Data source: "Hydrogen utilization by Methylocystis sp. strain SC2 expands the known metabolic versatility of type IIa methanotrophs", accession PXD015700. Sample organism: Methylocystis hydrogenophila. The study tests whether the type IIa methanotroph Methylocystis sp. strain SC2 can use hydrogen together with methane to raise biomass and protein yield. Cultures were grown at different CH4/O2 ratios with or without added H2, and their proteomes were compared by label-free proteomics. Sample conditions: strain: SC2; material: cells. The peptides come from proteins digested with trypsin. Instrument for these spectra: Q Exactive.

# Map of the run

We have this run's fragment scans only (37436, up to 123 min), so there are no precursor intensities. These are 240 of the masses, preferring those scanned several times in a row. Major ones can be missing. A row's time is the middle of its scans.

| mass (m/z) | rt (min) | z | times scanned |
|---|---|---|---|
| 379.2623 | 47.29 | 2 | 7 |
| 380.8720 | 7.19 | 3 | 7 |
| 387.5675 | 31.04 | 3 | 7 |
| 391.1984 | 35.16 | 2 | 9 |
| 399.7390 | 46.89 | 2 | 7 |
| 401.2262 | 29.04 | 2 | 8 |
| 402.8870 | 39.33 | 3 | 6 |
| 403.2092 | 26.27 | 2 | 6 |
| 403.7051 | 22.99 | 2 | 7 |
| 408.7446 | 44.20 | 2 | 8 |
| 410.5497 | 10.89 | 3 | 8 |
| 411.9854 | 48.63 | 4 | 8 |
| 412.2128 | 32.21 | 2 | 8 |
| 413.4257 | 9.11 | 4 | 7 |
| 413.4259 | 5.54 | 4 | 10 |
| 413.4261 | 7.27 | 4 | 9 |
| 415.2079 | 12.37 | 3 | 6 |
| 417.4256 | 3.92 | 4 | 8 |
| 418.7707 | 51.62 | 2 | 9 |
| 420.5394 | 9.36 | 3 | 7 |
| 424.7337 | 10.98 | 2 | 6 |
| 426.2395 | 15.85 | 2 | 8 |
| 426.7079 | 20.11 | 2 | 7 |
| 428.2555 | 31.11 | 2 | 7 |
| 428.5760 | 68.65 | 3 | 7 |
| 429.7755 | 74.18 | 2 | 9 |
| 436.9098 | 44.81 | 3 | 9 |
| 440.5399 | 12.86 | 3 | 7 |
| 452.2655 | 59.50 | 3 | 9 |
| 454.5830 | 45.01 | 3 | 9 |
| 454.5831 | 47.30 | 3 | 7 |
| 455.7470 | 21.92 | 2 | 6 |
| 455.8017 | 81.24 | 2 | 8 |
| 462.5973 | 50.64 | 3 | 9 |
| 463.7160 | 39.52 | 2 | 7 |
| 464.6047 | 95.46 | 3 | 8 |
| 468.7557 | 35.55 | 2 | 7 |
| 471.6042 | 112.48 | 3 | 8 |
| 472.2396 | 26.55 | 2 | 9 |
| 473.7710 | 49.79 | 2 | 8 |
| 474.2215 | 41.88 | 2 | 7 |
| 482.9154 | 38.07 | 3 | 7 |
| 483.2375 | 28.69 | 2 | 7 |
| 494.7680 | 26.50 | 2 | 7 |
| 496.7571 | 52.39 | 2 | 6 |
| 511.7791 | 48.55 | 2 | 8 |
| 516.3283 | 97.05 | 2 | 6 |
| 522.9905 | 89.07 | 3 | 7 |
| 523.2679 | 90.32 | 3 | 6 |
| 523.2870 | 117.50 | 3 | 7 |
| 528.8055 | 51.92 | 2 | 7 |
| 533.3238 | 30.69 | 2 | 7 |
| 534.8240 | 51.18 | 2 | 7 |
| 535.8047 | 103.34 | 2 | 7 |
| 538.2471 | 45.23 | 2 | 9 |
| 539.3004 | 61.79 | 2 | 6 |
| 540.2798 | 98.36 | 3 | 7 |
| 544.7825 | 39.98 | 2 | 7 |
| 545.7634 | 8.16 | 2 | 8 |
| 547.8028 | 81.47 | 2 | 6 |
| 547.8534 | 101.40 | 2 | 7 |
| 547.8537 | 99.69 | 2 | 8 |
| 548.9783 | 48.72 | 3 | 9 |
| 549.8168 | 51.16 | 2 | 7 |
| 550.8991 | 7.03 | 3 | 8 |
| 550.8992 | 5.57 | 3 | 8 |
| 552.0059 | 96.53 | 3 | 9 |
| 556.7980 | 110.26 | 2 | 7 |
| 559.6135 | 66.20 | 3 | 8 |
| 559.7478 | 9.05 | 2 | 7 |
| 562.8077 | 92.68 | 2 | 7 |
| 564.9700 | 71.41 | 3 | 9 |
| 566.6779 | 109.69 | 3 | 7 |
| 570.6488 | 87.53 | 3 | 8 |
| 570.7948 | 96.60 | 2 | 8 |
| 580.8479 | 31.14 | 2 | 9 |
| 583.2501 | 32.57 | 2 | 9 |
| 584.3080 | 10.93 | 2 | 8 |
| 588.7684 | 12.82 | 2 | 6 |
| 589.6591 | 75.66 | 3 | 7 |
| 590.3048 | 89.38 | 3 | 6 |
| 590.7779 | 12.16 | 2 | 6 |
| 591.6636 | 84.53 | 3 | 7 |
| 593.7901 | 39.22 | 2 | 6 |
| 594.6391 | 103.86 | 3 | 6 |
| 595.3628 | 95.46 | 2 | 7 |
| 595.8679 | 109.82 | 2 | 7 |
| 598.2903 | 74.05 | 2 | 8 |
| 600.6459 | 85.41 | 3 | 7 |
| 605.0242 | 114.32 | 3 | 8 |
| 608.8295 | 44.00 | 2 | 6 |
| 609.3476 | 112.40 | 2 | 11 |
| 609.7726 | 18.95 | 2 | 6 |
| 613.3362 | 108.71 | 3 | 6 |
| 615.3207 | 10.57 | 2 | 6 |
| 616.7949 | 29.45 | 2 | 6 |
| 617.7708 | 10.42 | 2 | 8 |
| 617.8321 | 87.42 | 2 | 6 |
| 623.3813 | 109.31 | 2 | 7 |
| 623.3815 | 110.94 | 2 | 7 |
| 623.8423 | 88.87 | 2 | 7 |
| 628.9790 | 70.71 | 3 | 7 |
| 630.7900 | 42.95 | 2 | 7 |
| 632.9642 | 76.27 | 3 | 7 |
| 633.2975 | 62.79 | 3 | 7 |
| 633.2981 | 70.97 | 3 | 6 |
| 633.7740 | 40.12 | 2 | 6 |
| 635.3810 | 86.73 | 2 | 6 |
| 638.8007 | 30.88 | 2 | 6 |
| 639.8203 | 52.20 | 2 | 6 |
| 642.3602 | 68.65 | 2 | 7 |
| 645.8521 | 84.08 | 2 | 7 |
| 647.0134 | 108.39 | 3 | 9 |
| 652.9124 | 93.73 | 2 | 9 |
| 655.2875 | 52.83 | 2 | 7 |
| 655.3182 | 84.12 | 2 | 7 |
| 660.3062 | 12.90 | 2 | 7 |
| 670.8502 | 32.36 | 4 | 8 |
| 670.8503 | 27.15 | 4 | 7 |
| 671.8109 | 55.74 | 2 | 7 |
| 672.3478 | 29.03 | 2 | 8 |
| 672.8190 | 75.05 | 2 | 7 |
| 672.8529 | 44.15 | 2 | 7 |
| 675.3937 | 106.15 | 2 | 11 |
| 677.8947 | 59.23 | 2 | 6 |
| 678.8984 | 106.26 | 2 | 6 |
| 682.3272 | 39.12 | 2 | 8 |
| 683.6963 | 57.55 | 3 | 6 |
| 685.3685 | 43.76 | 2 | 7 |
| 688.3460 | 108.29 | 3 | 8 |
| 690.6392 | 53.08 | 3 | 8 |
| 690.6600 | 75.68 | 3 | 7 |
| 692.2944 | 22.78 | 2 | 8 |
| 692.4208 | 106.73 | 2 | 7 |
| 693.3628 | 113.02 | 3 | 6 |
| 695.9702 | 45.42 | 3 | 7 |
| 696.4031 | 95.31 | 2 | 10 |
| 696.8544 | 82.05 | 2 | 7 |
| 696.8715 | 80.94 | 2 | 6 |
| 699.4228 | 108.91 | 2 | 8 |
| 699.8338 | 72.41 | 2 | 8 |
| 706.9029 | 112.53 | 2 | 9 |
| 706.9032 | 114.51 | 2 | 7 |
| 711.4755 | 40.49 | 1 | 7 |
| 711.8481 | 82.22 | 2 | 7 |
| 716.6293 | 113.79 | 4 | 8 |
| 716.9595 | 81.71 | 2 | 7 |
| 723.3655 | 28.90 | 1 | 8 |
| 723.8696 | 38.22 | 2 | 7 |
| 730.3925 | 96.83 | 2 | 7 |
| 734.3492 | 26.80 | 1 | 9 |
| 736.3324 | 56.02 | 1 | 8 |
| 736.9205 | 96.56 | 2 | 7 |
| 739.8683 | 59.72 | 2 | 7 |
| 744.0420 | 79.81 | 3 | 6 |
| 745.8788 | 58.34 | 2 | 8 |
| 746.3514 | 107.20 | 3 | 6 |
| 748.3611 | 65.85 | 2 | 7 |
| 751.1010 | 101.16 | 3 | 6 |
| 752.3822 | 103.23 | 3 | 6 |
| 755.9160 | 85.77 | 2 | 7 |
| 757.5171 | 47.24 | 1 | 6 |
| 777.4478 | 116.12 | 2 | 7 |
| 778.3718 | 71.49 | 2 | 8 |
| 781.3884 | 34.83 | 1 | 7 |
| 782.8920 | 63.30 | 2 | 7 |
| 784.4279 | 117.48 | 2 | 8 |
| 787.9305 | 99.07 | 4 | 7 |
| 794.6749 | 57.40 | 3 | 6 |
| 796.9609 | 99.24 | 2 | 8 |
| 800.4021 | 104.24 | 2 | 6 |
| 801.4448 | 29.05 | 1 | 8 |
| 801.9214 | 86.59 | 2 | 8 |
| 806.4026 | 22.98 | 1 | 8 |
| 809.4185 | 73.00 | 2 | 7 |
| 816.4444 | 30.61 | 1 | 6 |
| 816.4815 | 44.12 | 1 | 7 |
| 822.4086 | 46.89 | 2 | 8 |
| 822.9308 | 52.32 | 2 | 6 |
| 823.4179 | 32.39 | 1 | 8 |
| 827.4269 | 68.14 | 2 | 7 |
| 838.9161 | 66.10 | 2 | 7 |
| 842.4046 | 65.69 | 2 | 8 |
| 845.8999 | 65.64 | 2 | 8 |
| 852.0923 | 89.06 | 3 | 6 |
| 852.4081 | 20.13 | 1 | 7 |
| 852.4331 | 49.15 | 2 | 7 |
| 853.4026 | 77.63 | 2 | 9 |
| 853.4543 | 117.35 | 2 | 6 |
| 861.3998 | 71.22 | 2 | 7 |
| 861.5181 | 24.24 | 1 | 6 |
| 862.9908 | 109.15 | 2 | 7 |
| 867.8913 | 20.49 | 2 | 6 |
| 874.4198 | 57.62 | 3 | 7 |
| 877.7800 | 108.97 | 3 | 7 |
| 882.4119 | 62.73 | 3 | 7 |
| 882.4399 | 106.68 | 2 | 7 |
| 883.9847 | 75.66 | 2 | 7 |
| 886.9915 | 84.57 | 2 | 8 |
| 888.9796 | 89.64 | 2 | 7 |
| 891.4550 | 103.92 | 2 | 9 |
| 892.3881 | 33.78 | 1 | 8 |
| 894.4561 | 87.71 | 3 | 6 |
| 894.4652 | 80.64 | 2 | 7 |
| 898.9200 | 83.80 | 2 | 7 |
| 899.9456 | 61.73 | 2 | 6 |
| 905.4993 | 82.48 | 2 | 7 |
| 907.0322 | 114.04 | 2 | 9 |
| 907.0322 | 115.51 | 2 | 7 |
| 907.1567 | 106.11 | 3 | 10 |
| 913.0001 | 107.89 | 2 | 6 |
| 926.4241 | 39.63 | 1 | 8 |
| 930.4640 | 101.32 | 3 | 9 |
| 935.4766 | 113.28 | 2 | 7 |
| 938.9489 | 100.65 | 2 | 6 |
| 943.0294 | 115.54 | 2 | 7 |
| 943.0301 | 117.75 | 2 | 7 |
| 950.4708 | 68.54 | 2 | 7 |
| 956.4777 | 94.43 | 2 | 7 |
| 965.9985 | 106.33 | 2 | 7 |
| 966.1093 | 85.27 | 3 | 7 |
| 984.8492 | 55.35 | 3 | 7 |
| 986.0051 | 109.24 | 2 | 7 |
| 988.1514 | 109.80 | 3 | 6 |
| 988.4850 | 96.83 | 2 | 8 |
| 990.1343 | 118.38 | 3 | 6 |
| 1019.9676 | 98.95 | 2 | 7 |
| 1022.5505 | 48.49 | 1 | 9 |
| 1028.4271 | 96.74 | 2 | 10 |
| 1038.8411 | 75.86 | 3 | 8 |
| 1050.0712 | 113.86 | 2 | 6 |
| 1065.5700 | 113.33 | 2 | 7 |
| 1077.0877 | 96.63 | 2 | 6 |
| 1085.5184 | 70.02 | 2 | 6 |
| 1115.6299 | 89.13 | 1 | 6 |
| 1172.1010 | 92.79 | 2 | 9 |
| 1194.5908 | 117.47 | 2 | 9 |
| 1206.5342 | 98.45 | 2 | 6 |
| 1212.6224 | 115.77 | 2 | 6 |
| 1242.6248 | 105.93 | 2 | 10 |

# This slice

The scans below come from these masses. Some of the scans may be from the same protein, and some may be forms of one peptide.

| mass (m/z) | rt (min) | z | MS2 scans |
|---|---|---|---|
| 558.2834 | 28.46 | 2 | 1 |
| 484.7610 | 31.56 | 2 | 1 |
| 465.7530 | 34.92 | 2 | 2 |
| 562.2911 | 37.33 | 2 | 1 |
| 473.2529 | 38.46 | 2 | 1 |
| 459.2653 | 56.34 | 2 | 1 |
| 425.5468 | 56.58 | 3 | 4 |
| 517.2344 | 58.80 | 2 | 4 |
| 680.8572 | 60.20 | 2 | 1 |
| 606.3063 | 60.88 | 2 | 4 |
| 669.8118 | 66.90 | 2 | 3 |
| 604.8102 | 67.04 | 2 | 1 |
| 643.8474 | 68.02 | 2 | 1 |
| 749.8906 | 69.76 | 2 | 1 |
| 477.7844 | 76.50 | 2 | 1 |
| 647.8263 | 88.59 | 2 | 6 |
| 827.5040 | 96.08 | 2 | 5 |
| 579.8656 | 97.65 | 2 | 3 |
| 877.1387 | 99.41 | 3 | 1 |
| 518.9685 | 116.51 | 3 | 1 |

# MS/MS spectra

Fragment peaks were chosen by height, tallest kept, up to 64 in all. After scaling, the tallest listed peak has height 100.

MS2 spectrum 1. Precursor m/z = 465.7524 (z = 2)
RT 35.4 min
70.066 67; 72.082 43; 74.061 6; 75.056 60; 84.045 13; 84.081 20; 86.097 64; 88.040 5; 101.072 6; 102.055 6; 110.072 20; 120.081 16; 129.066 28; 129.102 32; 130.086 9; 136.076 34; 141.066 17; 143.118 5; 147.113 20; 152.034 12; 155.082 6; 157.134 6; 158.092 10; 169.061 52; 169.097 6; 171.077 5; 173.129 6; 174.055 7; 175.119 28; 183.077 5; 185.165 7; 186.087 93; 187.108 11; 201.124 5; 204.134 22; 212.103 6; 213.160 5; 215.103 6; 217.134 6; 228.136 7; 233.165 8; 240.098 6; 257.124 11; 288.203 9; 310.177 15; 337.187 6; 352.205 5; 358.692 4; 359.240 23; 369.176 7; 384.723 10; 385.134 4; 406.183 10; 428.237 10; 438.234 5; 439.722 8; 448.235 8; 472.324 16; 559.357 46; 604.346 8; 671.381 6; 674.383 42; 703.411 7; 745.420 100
Proposed peptides:
1. GQADSIALR	50%
2. GQADSLALR	50%
These differ only by I and L, which have the same mass.
Protein: Cobaltochelatase subunit CobT (cobT, A0ABX6EI89, Methylocystis rosea)
Fragment annotation (best match):
mz,ion
175.119,y1+
288.203,y2+
359.240,y3+
472.324,y4+
559.357,y5+
674.383,y6+
745.420,y7+
186.087,b2+
257.124,b3+
428.237,y8-H2O++
169.061,b2-NH3+
240.098,b3-NH3+
158.092,a2+
173.129,int(SI-CO)
201.124,int(SI)
84.045,imm(Q-NH3)
86.097,imm(L/I)
88.040,imm(D)
101.072,imm(Q)

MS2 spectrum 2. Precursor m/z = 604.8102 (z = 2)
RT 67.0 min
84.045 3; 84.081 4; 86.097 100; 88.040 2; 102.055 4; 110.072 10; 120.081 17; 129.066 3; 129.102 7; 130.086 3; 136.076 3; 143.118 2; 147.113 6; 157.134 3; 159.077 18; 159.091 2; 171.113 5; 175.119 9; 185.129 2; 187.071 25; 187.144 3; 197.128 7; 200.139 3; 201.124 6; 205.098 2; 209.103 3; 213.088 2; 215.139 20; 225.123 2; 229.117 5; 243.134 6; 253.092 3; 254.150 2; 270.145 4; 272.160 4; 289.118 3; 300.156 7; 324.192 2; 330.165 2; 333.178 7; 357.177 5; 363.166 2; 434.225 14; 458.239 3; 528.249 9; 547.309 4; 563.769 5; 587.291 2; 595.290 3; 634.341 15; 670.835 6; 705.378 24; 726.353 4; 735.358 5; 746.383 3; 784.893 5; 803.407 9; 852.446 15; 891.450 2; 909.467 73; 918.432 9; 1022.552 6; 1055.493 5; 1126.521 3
Proposed peptides:
1. DAIGFASITGEK	99%
Protein: Aspartokinase (EHO51_06170, A0A3G8M4U2, Methylocystis rosea)
Fragment annotation:
mz,ion
147.113,y1+
333.178,y3+
434.225,y4+
547.309,y5+
634.341,y6+
705.378,y7+
852.446,y8+
909.467,y9+
1022.552,y10+
187.071,b2+
300.156,b3+
357.177,b4+
129.102,y1-H2O+
130.086,y1-NH3+
891.450,y9-H2O+
88.040,a1+
159.077,a2+
272.160,a3+
143.118,int(IG-CO)
157.134,int(AI-CO)
171.113,int(IG)
185.129,int(AI)
187.144,int(IT-CO)
197.128,int(IT-H2O)
201.124,int(SI)
205.098,int(GF)
215.139,int(IT)
363.166,int(GFAS)
84.045,imm(E-H2O)
84.081,imm(K-NH3)
86.097,imm(L/I)
102.055,imm(E)
120.081,imm(F)
Probable second peptide in the scan: EIVETIAHDGPMTLER (3+), giving y1+ 175.119, b2+ 243.134, y6+ 746.383, y7+ 803.407, y8+ 918.432, y9+ 1055.493

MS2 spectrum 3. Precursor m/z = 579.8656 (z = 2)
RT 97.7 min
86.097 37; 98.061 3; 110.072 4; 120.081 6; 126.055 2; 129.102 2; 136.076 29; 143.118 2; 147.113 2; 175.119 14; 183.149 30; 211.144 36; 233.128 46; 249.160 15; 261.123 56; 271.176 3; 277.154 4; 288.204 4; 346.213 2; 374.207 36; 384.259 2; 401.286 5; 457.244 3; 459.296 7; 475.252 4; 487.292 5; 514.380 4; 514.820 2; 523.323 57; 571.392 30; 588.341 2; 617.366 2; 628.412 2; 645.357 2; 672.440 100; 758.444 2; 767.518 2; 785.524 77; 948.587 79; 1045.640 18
Proposed peptides:
1. LPYITGLIIR	99%
Protein: Outer membrane beta-barrel protein (F7D13_14785, A0ABX6EMC8, Methylocystis rosea)
Fragment annotation:
mz,ion
175.119,y1+
288.204,y2+
401.286,y3+
571.392,y5+
672.440,y6+
785.524,y7+
948.587,y8+
1045.640,y9+
523.323,y9++
211.144,b2+
374.207,b3+
487.292,b4+
588.341,b5+
645.357,b6+
758.444,b7+
271.176,y2-NH3+
384.259,y3-NH3+
767.518,y7-H2O+
183.149,a2+
346.213,a3+
459.296,a4+
617.366,a6+
233.128,int(PY-CO)
249.160,int(YI-CO)
261.123,int(PY)
277.154,int(YI)
475.252,int(PYIT)
86.097,imm(L/I)
136.076,imm(Y)

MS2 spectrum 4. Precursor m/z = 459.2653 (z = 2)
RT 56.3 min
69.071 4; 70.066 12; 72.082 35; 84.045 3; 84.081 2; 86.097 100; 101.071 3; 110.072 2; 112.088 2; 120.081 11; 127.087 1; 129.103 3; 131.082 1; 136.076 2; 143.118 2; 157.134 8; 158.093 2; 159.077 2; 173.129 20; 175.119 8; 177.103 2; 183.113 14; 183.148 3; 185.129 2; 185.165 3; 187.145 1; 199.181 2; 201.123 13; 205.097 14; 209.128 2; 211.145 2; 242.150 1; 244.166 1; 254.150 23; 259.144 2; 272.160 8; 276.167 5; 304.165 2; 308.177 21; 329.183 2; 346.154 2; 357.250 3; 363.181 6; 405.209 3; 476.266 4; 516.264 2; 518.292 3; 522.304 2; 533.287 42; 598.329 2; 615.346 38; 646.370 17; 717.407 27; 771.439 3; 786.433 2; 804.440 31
Proposed peptides:
1. ISAIGIGMR	99%
Protein: Aspartokinase (EHO51_06170, A0A3G8M4U2, Methylocystis rosea)
Fragment annotation:
mz,ion
175.119,y1+
363.181,y3+
476.266,y4+
533.287,y5+
646.370,y6+
717.407,y7+
804.440,y8+
201.123,b2+
272.160,b3+
158.093,y1-NH3+
346.154,y3-NH3+
516.264,y5-NH3+
786.433,y8-H2O+
183.113,b2-H2O+
254.150,b3-H2O+
173.129,a2+
244.166,a3+
131.082,int(SA-CO)
157.134,int(AI-CO)
159.077,int(SA)
185.129,int(AI)
242.150,int(AIG)
329.183,int(SAIG)
86.097,imm(L/I)
112.088,imm(R-NH3)

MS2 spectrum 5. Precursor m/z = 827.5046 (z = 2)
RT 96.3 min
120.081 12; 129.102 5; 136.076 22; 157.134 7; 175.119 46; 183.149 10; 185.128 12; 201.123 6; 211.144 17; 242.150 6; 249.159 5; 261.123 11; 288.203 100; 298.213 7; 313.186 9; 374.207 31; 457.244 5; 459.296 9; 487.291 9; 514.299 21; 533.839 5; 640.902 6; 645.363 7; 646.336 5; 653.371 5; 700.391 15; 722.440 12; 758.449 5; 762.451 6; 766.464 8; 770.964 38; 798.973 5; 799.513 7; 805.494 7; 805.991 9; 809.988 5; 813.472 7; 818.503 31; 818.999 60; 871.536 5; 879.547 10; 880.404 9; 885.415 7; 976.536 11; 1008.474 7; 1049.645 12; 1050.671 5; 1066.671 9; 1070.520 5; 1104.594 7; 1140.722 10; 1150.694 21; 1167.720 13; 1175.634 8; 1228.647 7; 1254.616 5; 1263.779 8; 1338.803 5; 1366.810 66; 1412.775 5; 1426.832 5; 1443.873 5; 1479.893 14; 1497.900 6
Against scan 3, the neutral mass is about 495.28 Da heavier. Shared peaks include that scan's b2+, b3+, b4+, b6+, b7+, y1+ and y2+. Shifted by that mass, divided by the ion's charge: that scan's y5+ to 1066.671 (y9+ here), y6+ to 1167.720 (y10+ here), y8+ to 1443.873 (y12+ here), y9++ to 770.964 (y13++ here).
Proposed peptides:
1. LPYITGLIIRPELR	99%
Protein: Outer membrane beta-barrel protein (F7D13_14785, A0ABX6EMC8, Methylocystis rosea)
Fragment annotation:
mz,ion
175.119,y1+
288.203,y2+
514.299,y4+
1066.671,y9+
533.839,y9++
1167.720,y10+
640.902,y11++
1443.873,y12+
722.440,y12++
770.964,y13++
211.144,b2+
374.207,b3+
487.291,b4+
645.363,b6+
758.449,b7+
871.536,b8+
1140.722,b10+
1366.810,b12+
1479.893,b13+
653.371,y5-NH3+
766.464,y6-NH3+
879.547,y7-NH3+
1049.645,y9-NH3+
1150.694,y10-NH3+
1263.779,y11-NH3+
1426.832,y12-NH3+
762.451,y13-NH3++
183.149,a2+
459.296,a4+
818.503,precursor-H2O++
818.999,precursor-NH3++
261.123,int(PY)
136.076,imm(Y)

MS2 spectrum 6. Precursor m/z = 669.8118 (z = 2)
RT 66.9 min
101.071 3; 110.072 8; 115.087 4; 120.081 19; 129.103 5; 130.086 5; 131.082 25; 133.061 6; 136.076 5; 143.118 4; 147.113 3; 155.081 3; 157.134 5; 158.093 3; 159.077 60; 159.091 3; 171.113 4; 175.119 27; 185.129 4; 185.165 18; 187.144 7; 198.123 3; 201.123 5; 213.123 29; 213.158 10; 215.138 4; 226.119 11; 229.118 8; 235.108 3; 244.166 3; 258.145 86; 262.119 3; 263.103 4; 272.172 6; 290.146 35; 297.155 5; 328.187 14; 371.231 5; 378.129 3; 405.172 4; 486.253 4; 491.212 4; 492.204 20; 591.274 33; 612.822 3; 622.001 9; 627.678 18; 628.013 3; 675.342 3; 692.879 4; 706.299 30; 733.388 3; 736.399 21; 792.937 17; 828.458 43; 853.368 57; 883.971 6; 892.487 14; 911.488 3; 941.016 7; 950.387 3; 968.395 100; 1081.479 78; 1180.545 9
Proposed peptides:
1. SAVLDFDVSDDR	99%
Protein: Uncharacterized protein (EHO51_03495, A0A3G8M3I9, Methylocystis rosea)
Fragment annotation:
mz,ion
175.119,y1+
290.146,y2+
405.172,y3+
492.204,y4+
591.274,y5+
706.299,y6+
853.368,y7+
968.395,y8+
1081.479,y9+
1180.545,y10+
159.077,b2+
258.145,b3+
371.231,b4+
486.253,b5+
158.093,y1-NH3+
950.387,y8-H2O+
131.082,a2+
143.118,int(AV-CO)
171.113,int(AV)
185.165,int(VL-CO)
201.123,int(LD-CO)
213.158,int(VL)
229.118,int(LD)
235.108,int(DF-CO)
263.103,int(DF)
328.187,int(VLD)
378.129,int(DFD)
491.212,int(LDFD)
120.081,imm(F)

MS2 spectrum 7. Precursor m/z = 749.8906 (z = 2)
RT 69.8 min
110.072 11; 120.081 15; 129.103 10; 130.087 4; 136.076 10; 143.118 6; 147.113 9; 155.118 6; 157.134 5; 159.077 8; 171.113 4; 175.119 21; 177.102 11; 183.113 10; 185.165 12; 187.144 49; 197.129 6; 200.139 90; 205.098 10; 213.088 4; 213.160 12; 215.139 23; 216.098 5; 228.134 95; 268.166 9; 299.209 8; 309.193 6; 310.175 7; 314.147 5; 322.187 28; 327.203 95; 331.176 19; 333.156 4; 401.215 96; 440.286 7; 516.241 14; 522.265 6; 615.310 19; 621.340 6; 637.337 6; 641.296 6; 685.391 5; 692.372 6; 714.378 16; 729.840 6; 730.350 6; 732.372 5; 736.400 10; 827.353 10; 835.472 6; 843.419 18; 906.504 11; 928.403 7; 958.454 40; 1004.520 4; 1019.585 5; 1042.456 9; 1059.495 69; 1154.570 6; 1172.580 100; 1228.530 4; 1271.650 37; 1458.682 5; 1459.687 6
Proposed peptides:
1. NLVLTDEVVDPER	99%
Protein: Insulinase family protein (F7D13_11100, A0ABX6EIF4, Methylocystis rosea)
Fragment annotation:
mz,ion
175.119,y1+
401.215,y3+
516.241,y4+
615.310,y5+
714.378,y6+
843.419,y7+
958.454,y8+
1059.495,y9+
1172.580,y10+
1271.650,y11+
228.134,b2+
327.203,b3+
440.286,b4+
1154.570,y10-H2O+
309.193,b3-H2O+
310.175,b3-NH3+
200.139,a2+
299.209,a3+
185.165,int(LV-CO)
187.144,int(LT-CO)
197.129,int(LT-H2O)
213.088,int(DP)
213.160,int(LV)
215.139,int(LT)

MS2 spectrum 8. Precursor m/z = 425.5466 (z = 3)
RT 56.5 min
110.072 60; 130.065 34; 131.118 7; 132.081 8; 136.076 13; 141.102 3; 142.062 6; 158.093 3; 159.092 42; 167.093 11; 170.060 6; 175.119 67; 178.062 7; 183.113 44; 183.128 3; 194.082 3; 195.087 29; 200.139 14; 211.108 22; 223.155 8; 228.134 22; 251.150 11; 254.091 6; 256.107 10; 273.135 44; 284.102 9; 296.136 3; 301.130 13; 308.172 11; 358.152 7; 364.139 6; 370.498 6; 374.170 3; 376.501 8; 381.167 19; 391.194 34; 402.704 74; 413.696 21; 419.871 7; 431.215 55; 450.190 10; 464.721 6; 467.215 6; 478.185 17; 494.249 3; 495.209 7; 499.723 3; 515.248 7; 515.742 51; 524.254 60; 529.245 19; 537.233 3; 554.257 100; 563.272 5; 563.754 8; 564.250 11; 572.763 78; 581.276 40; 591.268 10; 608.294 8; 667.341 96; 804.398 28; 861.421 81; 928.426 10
Proposed peptides:
1. LNWGHLYTDR	99%
Protein: Outer membrane beta-barrel protein (F7D13_14785, A0ABX6EMC8, Methylocystis rosea)
Fragment annotation:
mz,ion
175.119,y1+
391.194,y3+
554.257,y4+
667.341,y5+
804.398,y6+
402.704,y6++
861.421,y7+
431.215,y7++
524.254,y8++
581.276,y9++
228.134,b2+
608.294,b5+
158.093,y1-NH3+
374.170,y3-NH3+
537.233,y4-NH3+
515.248,y8-H2O++
515.742,y8-NH3++
572.763,y9-NH3++
211.108,b2-NH3+
591.268,b5-NH3+
296.136,b5-NH3++
200.139,a2+
419.871,precursor-NH3+++
167.093,int(GH-CO)
195.087,int(GH)
223.155,int(HL-CO)
251.150,int(HL)
273.135,int(NW-CO)
301.130,int(NW)
308.172,int(GHL)
358.152,int(NWG)
381.167,int(WGH)
494.249,int(WGHL)
495.209,int(NWGH)
110.072,imm(H)
136.076,imm(Y)
159.092,imm(W)

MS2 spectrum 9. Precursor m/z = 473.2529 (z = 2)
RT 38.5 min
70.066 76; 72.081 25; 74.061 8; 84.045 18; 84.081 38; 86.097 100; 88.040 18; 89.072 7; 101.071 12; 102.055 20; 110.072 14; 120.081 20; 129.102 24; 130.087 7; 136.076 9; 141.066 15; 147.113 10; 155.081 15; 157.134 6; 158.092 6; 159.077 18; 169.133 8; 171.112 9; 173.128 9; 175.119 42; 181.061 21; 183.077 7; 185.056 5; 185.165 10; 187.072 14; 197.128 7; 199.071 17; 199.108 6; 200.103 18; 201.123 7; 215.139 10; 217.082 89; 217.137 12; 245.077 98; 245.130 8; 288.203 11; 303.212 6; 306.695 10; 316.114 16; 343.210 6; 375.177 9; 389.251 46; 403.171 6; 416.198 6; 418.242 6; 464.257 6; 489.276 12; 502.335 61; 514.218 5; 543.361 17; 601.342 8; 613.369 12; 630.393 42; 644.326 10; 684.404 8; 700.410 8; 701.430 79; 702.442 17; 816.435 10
Proposed peptides:
1. DEAQITLR	99%
Protein: Aspartokinase (EHO51_06170, A0A3G8M4U2, Methylocystis rosea)
Fragment annotation:
mz,ion
175.119,y1+
288.203,y2+
389.251,y3+
502.335,y4+
630.393,y5+
701.430,y6+
245.077,b2+
316.114,b3+
158.092,y1-NH3+
613.369,y5-NH3+
306.695,y5-H2O++
684.404,y6-NH3+
88.040,a1+
217.082,a2+
197.128,int(IT-H2O)
200.103,int(AQ)
215.139,int(IT)
74.061,imm(T)
84.045,imm(E-H2O)
86.097,imm(L/I)
101.071,imm(Q)
102.055,imm(E)

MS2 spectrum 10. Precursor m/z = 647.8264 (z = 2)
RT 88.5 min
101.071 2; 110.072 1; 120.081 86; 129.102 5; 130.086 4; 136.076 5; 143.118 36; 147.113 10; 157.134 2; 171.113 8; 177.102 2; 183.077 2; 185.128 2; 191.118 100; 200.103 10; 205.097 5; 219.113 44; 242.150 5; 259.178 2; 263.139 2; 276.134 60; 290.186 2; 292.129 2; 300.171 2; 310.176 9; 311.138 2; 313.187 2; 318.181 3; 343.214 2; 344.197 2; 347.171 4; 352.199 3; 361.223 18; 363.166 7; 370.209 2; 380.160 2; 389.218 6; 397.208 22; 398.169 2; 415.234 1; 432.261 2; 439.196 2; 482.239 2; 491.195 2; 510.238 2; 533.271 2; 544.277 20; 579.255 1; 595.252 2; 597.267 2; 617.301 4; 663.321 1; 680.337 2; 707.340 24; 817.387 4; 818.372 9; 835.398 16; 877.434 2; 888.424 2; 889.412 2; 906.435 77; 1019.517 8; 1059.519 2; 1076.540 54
Proposed peptides:
1. AFGIAQYFSYK	99%
Protein: Outer membrane beta-barrel protein (F7D13_14785, A0ABX6EMC8, Methylocystis rosea)
Fragment annotation:
mz,ion
147.113,y1+
310.176,y2+
397.208,y3+
544.277,y4+
707.340,y5+
835.398,y6+
906.435,y7+
1019.517,y8+
1076.540,y9+
219.113,b2+
276.134,b3+
389.218,b4+
129.102,y1-H2O+
130.086,y1-NH3+
817.387,y6-H2O+
818.372,y6-NH3+
888.424,y7-H2O+
889.412,y7-NH3+
1059.519,y9-NH3+
191.118,a2+
361.223,a4+
143.118,int(GI-CO)
157.134,int(IA-CO)
171.113,int(GI)
177.102,int(FG-CO)
185.128,int(IA)
200.103,int(AQ)
205.097,int(FG)
242.150,int(GIA)
292.129,int(QY)
311.138,int(YF)
313.187,int(IAQ)
318.181,int(FGI)
363.166,int(AQY)
370.209,int(GIAQ)
380.160,int(YFS-H2O)
398.169,int(YFS)
439.196,int(QYF)
510.238,int(AQYF)
101.071,imm(Q)
120.081,imm(F)
136.076,imm(Y)

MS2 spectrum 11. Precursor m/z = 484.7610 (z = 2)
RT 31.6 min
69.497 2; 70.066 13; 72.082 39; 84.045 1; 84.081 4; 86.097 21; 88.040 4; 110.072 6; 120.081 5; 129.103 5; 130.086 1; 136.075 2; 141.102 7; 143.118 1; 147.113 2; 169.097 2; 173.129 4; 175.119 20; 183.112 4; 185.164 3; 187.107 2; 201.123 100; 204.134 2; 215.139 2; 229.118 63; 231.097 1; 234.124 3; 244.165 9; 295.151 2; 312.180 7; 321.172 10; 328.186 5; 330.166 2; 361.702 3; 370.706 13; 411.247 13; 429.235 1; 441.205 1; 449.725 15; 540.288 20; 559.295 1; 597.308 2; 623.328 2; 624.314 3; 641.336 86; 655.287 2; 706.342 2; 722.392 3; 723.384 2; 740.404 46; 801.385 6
Proposed peptides:
1. DLVTEVHR	99%
Protein: Response regulator (EHO51_08425, A0A3G8M437, Methylocystis rosea)
Fragment annotation:
mz,ion
175.119,y1+
312.180,y2+
411.247,y3+
540.288,y4+
641.336,y5+
321.172,y5++
740.404,y6+
370.706,y6++
229.118,b2+
328.186,b3+
429.235,b4+
295.151,y2-NH3+
623.328,y5-H2O+
624.314,y5-NH3+
722.392,y6-H2O+
723.384,y6-NH3+
361.702,y6-H2O++
88.040,a1+
201.123,a2+
231.097,int(TE)
330.166,int(VTE)
72.082,imm(V)
84.045,imm(E-H2O)
86.097,imm(L/I)
110.072,imm(H)

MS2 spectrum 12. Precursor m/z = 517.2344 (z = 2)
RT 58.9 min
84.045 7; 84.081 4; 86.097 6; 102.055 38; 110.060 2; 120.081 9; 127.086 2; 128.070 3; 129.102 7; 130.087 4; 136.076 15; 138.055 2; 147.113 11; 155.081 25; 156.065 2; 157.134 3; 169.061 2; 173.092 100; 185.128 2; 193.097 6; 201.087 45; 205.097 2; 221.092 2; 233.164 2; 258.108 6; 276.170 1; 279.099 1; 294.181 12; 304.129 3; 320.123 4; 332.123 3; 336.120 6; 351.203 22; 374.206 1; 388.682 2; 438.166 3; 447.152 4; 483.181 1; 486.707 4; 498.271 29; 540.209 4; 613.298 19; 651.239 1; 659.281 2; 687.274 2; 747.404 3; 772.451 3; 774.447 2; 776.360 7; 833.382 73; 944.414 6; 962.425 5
Proposed peptides:
1. AEGYDFGFK	99%
Protein: Outer membrane beta-barrel protein (F7D13_14785, A0ABX6EMC8, Methylocystis rosea)
Fragment annotation:
mz,ion
147.113,y1+
294.181,y2+
351.203,y3+
498.271,y4+
613.298,y5+
776.360,y6+
388.682,y6++
833.382,y7+
962.425,y8+
201.087,b2+
258.108,b3+
129.102,y1-H2O+
130.087,y1-NH3+
276.170,y2-H2O+
944.414,y8-H2O+
173.092,a2+
193.097,int(GY-CO)
205.097,int(FG)
221.092,int(GY)
279.099,int(YD)
320.123,int(DFG)
336.120,int(GYD)
84.045,imm(E-H2O)
84.081,imm(K-NH3)
102.055,imm(E)
120.081,imm(F)
136.076,imm(Y)

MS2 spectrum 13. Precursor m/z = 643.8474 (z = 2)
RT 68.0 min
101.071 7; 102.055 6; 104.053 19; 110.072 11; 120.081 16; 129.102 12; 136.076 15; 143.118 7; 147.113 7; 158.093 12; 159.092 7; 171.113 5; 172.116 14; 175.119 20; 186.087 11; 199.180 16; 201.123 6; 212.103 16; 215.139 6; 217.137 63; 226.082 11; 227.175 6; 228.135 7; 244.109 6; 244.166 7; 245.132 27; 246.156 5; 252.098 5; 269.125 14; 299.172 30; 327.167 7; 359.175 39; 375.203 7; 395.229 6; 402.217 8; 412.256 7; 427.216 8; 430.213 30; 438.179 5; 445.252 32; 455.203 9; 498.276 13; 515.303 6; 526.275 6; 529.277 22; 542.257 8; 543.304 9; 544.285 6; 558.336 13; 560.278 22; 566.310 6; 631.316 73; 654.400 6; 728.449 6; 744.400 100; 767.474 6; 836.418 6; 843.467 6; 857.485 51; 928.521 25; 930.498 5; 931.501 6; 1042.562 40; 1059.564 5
Proposed peptides:
1. MLNALIADAQAR	99%
Protein: Uncharacterized protein (EHO51_03495, A0A3G8M3I9, Methylocystis rosea)
Fragment annotation:
mz,ion
175.119,y1+
246.156,y2+
445.252,y4+
560.278,y5+
631.316,y6+
744.400,y7+
857.485,y8+
928.521,y9+
1042.562,y10+
245.132,b2+
359.175,b3+
430.213,b4+
158.093,y1-NH3+
217.137,a2+
402.217,a4+
186.087,int(NA)
199.180,int(LI-CO)
227.175,int(LI)
228.135,int(LN)
299.172,int(LNA)
412.256,int(LNAL)
101.071,imm(Q)
104.053,imm(M)

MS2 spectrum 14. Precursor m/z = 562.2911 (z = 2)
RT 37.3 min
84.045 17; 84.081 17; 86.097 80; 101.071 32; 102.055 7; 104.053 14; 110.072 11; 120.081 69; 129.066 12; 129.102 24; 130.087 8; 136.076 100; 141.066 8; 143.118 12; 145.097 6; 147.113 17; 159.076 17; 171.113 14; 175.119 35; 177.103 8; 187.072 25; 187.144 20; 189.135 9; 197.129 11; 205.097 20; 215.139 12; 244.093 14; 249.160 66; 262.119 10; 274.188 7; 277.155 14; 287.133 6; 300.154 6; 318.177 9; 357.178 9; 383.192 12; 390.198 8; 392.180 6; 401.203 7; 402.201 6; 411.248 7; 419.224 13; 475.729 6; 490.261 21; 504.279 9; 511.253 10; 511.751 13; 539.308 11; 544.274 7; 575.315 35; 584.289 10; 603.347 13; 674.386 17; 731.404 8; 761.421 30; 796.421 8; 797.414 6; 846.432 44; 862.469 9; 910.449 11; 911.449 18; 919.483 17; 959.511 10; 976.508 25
Proposed peptides:
1. FGGTSVATVER	99%
Protein: Aspartokinase (EHO51_06170, A0A3G8M4U2, Methylocystis rosea)
Fragment annotation:
mz,ion
175.119,y1+
504.279,y4+
575.315,y5+
674.386,y6+
761.421,y7+
862.469,y8+
919.483,y9+
976.508,y10+
205.097,b2+
262.119,b3+
287.133,y2-NH3+
177.103,a2+
401.203,int(ATVE)
84.045,imm(E-H2O)
102.055,imm(E)
120.081,imm(F)

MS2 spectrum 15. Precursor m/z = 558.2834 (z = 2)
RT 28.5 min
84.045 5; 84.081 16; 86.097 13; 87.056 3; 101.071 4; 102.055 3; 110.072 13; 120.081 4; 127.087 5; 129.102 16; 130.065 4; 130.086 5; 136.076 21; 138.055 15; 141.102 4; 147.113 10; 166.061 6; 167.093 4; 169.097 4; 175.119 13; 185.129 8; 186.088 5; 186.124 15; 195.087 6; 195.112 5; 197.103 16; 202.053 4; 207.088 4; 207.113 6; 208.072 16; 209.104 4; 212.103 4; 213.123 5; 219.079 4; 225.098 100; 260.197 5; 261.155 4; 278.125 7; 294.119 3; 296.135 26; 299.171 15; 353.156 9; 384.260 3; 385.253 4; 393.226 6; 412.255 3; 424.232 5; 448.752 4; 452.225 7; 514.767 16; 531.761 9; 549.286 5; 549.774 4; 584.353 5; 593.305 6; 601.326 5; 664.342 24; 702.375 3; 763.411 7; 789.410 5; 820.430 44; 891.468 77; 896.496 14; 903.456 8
Proposed peptides:
1. SHAGVAAEAFR	99%
Protein: Aspartokinase (EHO51_06170, A0A3G8M4U2, Methylocystis rosea)
Fragment annotation:
mz,ion
175.119,y1+
393.226,y3+
593.305,y5+
664.342,y6+
763.411,y7+
820.430,y8+
891.468,y9+
514.767,y10++
225.098,b2+
296.135,b3+
353.156,b4+
452.225,b5+
207.088,b2-H2O+
278.125,b3-H2O+
197.103,a2+
424.232,a5+
549.774,precursor-NH3++
209.104,int(HA)
299.171,int(AGVA)
84.045,imm(E-H2O)
102.055,imm(E)
110.072,imm(H)
120.081,imm(F)

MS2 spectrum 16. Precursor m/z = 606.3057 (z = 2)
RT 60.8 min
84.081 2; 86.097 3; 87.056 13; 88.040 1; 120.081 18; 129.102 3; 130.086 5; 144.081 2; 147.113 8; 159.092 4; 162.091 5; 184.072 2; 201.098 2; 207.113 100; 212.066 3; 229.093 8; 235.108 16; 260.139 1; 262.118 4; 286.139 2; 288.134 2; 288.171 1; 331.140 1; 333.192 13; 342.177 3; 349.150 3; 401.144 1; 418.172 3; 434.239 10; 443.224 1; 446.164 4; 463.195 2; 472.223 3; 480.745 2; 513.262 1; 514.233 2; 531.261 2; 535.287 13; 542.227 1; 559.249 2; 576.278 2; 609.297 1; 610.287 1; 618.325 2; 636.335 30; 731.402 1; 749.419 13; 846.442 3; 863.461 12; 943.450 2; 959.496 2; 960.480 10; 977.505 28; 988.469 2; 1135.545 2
Proposed peptides:
1. SFNNLTTTWK	99%
Protein: Outer membrane beta-barrel protein (F7D13_14785, A0ABX6EMC8, Methylocystis rosea)
Fragment annotation:
mz,ion
147.113,y1+
333.192,y2+
434.239,y3+
535.287,y4+
636.335,y5+
749.419,y6+
863.461,y7+
977.505,y8+
235.108,b2+
349.150,b3+
463.195,b4+
576.278,b5+
129.102,y1-H2O+
130.086,y1-NH3+
618.325,y5-H2O+
731.402,y6-H2O+
846.442,y7-NH3+
959.496,y8-H2O+
960.480,y8-NH3+
480.745,y8-NH3++
331.140,b3-H2O+
446.164,b4-NH3+
559.249,b5-NH3+
207.113,a2+
201.098,int(NN-CO)
229.093,int(NN)
260.139,int(TW-CO)
262.118,int(FN)
288.134,int(TW)
342.177,int(NNL)
443.224,int(NNLT)
84.081,imm(K-NH3)
86.097,imm(L/I)
87.056,imm(N)
120.081,imm(F)
159.092,imm(W)

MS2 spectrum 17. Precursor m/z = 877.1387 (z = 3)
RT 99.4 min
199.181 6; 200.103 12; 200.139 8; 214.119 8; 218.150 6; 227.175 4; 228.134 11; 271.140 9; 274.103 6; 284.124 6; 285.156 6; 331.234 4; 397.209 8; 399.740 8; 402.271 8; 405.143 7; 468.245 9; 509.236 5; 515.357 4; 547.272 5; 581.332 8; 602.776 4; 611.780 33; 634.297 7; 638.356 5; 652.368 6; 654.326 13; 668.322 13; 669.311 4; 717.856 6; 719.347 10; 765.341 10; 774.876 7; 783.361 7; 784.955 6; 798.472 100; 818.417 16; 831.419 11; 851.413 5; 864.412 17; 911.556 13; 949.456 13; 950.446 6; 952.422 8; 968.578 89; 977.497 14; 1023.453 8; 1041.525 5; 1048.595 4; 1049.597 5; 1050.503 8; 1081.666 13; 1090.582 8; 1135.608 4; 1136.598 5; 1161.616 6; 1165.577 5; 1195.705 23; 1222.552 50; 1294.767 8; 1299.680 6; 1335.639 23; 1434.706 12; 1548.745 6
Proposed peptides:
1. AQAPDHVVMTGDIVNIGLPGEIALAK	99%
Protein: Metallophosphoesterase (EHO51_07360, A0A3G8M628, Methylocystis rosea)
Fragment annotation:
mz,ion
218.150,y2+
331.234,y3+
402.271,y4+
515.357,y5+
798.472,y8+
399.740,y8++
911.556,y9+
968.578,y10+
1081.666,y11+
1195.705,y12+
1294.767,y13+
200.103,b2+
271.140,b3+
719.347,b7+
818.417,b8+
949.456,b9+
1050.503,b10+
1222.552,b12+
611.780,b12++
1335.639,b13+
668.322,b13++
1434.706,b14+
717.856,b14++
1548.745,b15+
774.876,b15++
831.419,b16++
200.139,y2-H2O+
602.776,b12-H2O++
851.413,b17-NH3++
214.119,int(VN)
228.134,int(NI)
274.103,int(TGD)
284.124,int(APD)
285.156,int(NIG)
397.209,int(LPGE)
405.143,int(MTGD)
468.245,int(PGEIA)
581.332,int(PGEIAL)

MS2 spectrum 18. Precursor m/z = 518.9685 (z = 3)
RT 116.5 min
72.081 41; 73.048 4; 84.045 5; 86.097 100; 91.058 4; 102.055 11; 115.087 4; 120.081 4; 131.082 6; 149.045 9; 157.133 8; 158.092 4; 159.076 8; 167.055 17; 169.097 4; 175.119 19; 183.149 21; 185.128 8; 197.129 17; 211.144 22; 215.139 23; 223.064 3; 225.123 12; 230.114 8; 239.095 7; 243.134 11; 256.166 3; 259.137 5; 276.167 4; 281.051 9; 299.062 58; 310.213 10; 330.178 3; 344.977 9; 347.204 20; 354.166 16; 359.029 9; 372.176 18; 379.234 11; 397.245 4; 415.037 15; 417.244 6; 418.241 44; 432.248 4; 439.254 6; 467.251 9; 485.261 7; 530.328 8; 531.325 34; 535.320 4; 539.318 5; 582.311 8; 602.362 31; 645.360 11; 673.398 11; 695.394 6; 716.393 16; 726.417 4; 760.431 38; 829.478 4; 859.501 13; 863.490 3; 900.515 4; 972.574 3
Proposed peptides:
1. EIEIPLVSAALAATR picked at isotope +1	90%
Protein: DNA-binding transcriptional regulator NtrC (ntrC, A0A3G8M5N9, Methylocystis rosea)
Fragment annotation:
mz,ion
175.119,y1+
276.167,y2+
347.204,y3+
418.241,y4+
531.325,y5+
602.362,y6+
673.398,y7+
760.431,y8+
859.501,y9+
972.574,y10+
535.320,y11++
243.134,b2+
372.176,b3+
485.261,b4+
582.311,b5+
695.394,b6+
158.092,y1-NH3+
259.137,y2-NH3+
330.178,y3-NH3+
225.123,b2-H2O+
354.166,b3-H2O+
467.251,b4-H2O+
863.490,b8-H2O+
102.055,a1+
215.139,a2+
131.082,int(SA-CO)
157.133,int(AL-CO)
159.076,int(SA)
183.149,int(IP-CO)
185.128,int(AL)
211.144,int(IP)
230.114,int(SAA)
256.166,int(AAL)
310.213,int(PLV)
397.245,int(PLVS)
539.318,int(PLVSAA)
72.081,imm(V)
84.045,imm(E-H2O)
86.097,imm(L/I)

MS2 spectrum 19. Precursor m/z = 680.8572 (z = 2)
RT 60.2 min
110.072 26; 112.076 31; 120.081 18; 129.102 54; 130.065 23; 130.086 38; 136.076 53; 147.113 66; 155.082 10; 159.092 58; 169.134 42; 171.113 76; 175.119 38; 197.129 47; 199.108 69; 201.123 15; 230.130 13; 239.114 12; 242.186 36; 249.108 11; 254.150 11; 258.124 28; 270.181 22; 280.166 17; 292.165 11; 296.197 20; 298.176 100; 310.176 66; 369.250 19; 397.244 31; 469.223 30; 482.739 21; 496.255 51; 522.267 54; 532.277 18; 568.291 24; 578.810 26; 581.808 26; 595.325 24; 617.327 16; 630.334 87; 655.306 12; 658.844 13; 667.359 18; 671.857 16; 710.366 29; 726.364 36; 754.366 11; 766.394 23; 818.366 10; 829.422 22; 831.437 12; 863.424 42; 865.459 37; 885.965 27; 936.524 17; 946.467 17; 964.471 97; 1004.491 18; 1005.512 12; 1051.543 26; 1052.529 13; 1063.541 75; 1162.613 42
Proposed peptides:
1. TPVVTHMVWYK	99%
Protein: Insulinase family protein (F7D13_11100, A0ABX6EIF4, Methylocystis rosea)
Fragment annotation:
mz,ion
147.113,y1+
310.176,y2+
496.255,y3+
595.325,y4+
726.364,y5+
863.424,y6+
964.471,y7+
482.739,y7++
1063.541,y8+
532.277,y8++
1162.613,y9+
581.808,y9++
630.334,y10++
199.108,b2+
298.176,b3+
397.244,b4+
766.394,b7+
865.459,b8+
1051.543,b9+
129.102,y1-H2O+
130.086,y1-NH3+
292.165,y2-H2O+
946.467,y7-H2O+
280.166,b3-H2O+
171.113,a2+
270.181,a3+
369.250,a4+
671.857,precursor-H2O++
169.134,int(PV-CO)
197.129,int(PV)
201.123,int(VT)
239.114,int(TH)
296.197,int(PVV)
469.223,int(VTHM)
110.072,imm(H)
136.076,imm(Y)
159.092,imm(W)

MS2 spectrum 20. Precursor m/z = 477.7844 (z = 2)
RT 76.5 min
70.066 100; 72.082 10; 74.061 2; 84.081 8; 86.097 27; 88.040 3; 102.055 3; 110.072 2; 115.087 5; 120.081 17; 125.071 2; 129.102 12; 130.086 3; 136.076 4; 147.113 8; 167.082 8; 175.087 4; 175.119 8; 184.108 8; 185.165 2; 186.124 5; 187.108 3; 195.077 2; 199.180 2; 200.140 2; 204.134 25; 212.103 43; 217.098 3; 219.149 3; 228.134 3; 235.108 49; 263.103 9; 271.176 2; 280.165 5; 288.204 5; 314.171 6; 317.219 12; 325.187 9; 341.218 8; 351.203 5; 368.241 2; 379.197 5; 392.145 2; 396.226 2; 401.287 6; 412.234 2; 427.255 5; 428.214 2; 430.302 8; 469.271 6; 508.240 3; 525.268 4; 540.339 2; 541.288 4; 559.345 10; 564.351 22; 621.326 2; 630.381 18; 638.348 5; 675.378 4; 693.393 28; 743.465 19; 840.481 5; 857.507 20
Proposed peptides:
1. PNLAELLGK	99%
Protein: Metallophosphoesterase (EHO51_07360, A0A3G8M628, Methylocystis rosea)
Fragment annotation:
mz,ion
147.113,y1+
204.134,y2+
317.219,y3+
430.302,y4+
559.345,y5+
630.381,y6+
743.465,y7+
857.507,y8+
212.103,b2+
325.187,b3+
396.226,b4+
525.268,b5+
638.348,b6+
129.102,y1-H2O+
130.086,y1-NH3+
186.124,y2-H2O+
187.108,y2-NH3+
840.481,y8-NH3+
195.077,b2-NH3+
379.197,b4-NH3+
508.240,b5-NH3+
621.326,b6-NH3+
184.108,a2+
469.271,precursor-NH3++
200.140,int(NL-CO)
228.134,int(NL)
314.171,int(LAE)
427.255,int(LAEL)
428.214,int(NLAE)
70.066,imm(P)
84.081,imm(K-NH3)
86.097,imm(L/I)
102.055,imm(E)

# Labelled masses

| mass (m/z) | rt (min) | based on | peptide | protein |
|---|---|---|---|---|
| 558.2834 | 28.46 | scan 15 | SHAGVAAEAFR | Aspartokinase (A0A3G8M4U2) |
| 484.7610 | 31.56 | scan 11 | DLVTEVHR | Response regulator (A0A3G8M437) |
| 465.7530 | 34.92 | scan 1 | GQADSIALR (I or L uncertain) | cobT |
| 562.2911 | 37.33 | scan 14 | FGGTSVATVER | Aspartokinase (A0A3G8M4U2) |
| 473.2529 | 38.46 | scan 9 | DEAQITLR | Aspartokinase (A0A3G8M4U2) |
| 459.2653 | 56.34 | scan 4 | ISAIGIGMR | Aspartokinase (A0A3G8M4U2) |
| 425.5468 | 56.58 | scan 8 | LNWGHLYTDR | Outer membrane beta-barrel protein (A0ABX6EMC8) |
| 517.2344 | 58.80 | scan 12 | AEGYDFGFK | Outer membrane beta-barrel protein (A0ABX6EMC8) |
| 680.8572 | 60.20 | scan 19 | TPVVTHMVWYK | Insulinase family protein (A0ABX6EIF4) |
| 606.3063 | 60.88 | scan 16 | SFNNLTTTWK | Outer membrane beta-barrel protein (A0ABX6EMC8) |
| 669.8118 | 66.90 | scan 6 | SAVLDFDVSDDR | Uncharacterized protein (A0A3G8M3I9) |
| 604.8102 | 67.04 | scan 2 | DAIGFASITGEK | Aspartokinase (A0A3G8M4U2) |
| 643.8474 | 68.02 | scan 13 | MLNALIADAQAR | Uncharacterized protein (A0A3G8M3I9) |
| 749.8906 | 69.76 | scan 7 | NLVLTDEVVDPER | Insulinase family protein (A0ABX6EIF4) |
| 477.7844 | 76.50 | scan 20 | PNLAELLGK | Metallophosphoesterase (A0A3G8M628) |
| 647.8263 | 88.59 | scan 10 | AFGIAQYFSYK | Outer membrane beta-barrel protein (A0ABX6EMC8) |
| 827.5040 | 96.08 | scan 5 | LPYITGLIIRPELR | Outer membrane beta-barrel protein (A0ABX6EMC8) |
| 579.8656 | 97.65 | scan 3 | LPYITGLIIR | Outer membrane beta-barrel protein (A0ABX6EMC8) |
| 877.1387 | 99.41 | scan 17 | AQAPDHVVMTGDIVNIGLPGEIALAK | Metallophosphoesterase (A0A3G8M628) |
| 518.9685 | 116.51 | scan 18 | EIEIPLVSAALAATR picked at isotope +1 | ntrC |

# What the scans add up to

- Scans 2, 4, 9, 14 and 15: 5 peptides of Aspartokinase (EHO51_06170, A0A3G8M4U2, Methylocystis rosea). These scans cover residues 8-18, 265-272, 331-342 and 347-366 of its 410 residues.
- Scans 3, 5, 8, 10, 12 and 16: 6 peptides of Outer membrane beta-barrel protein (F7D13_14785, A0ABX6EMC8, Methylocystis rosea). These scans cover residues 64-73, 94-102, 310-319, 379-389 and 470-483 of its 518 residues.
- Scans 6 and 13: 2 peptides of Uncharacterized protein (EHO51_03495, A0A3G8M3I9, Methylocystis rosea). These scans cover residues 1-12 and 22-33 of its 67 residues.
- Scans 7 and 19: 2 peptides of Insulinase family protein (F7D13_11100, A0ABX6EIF4, Methylocystis rosea). These scans cover residues 45-55 and 132-144 of its 441 residues.
- Scans 17 and 20: 2 peptides of Metallophosphoesterase (EHO51_07360, A0A3G8M628, Methylocystis rosea). These scans cover residues 19-27 and 57-82 of its 293 residues.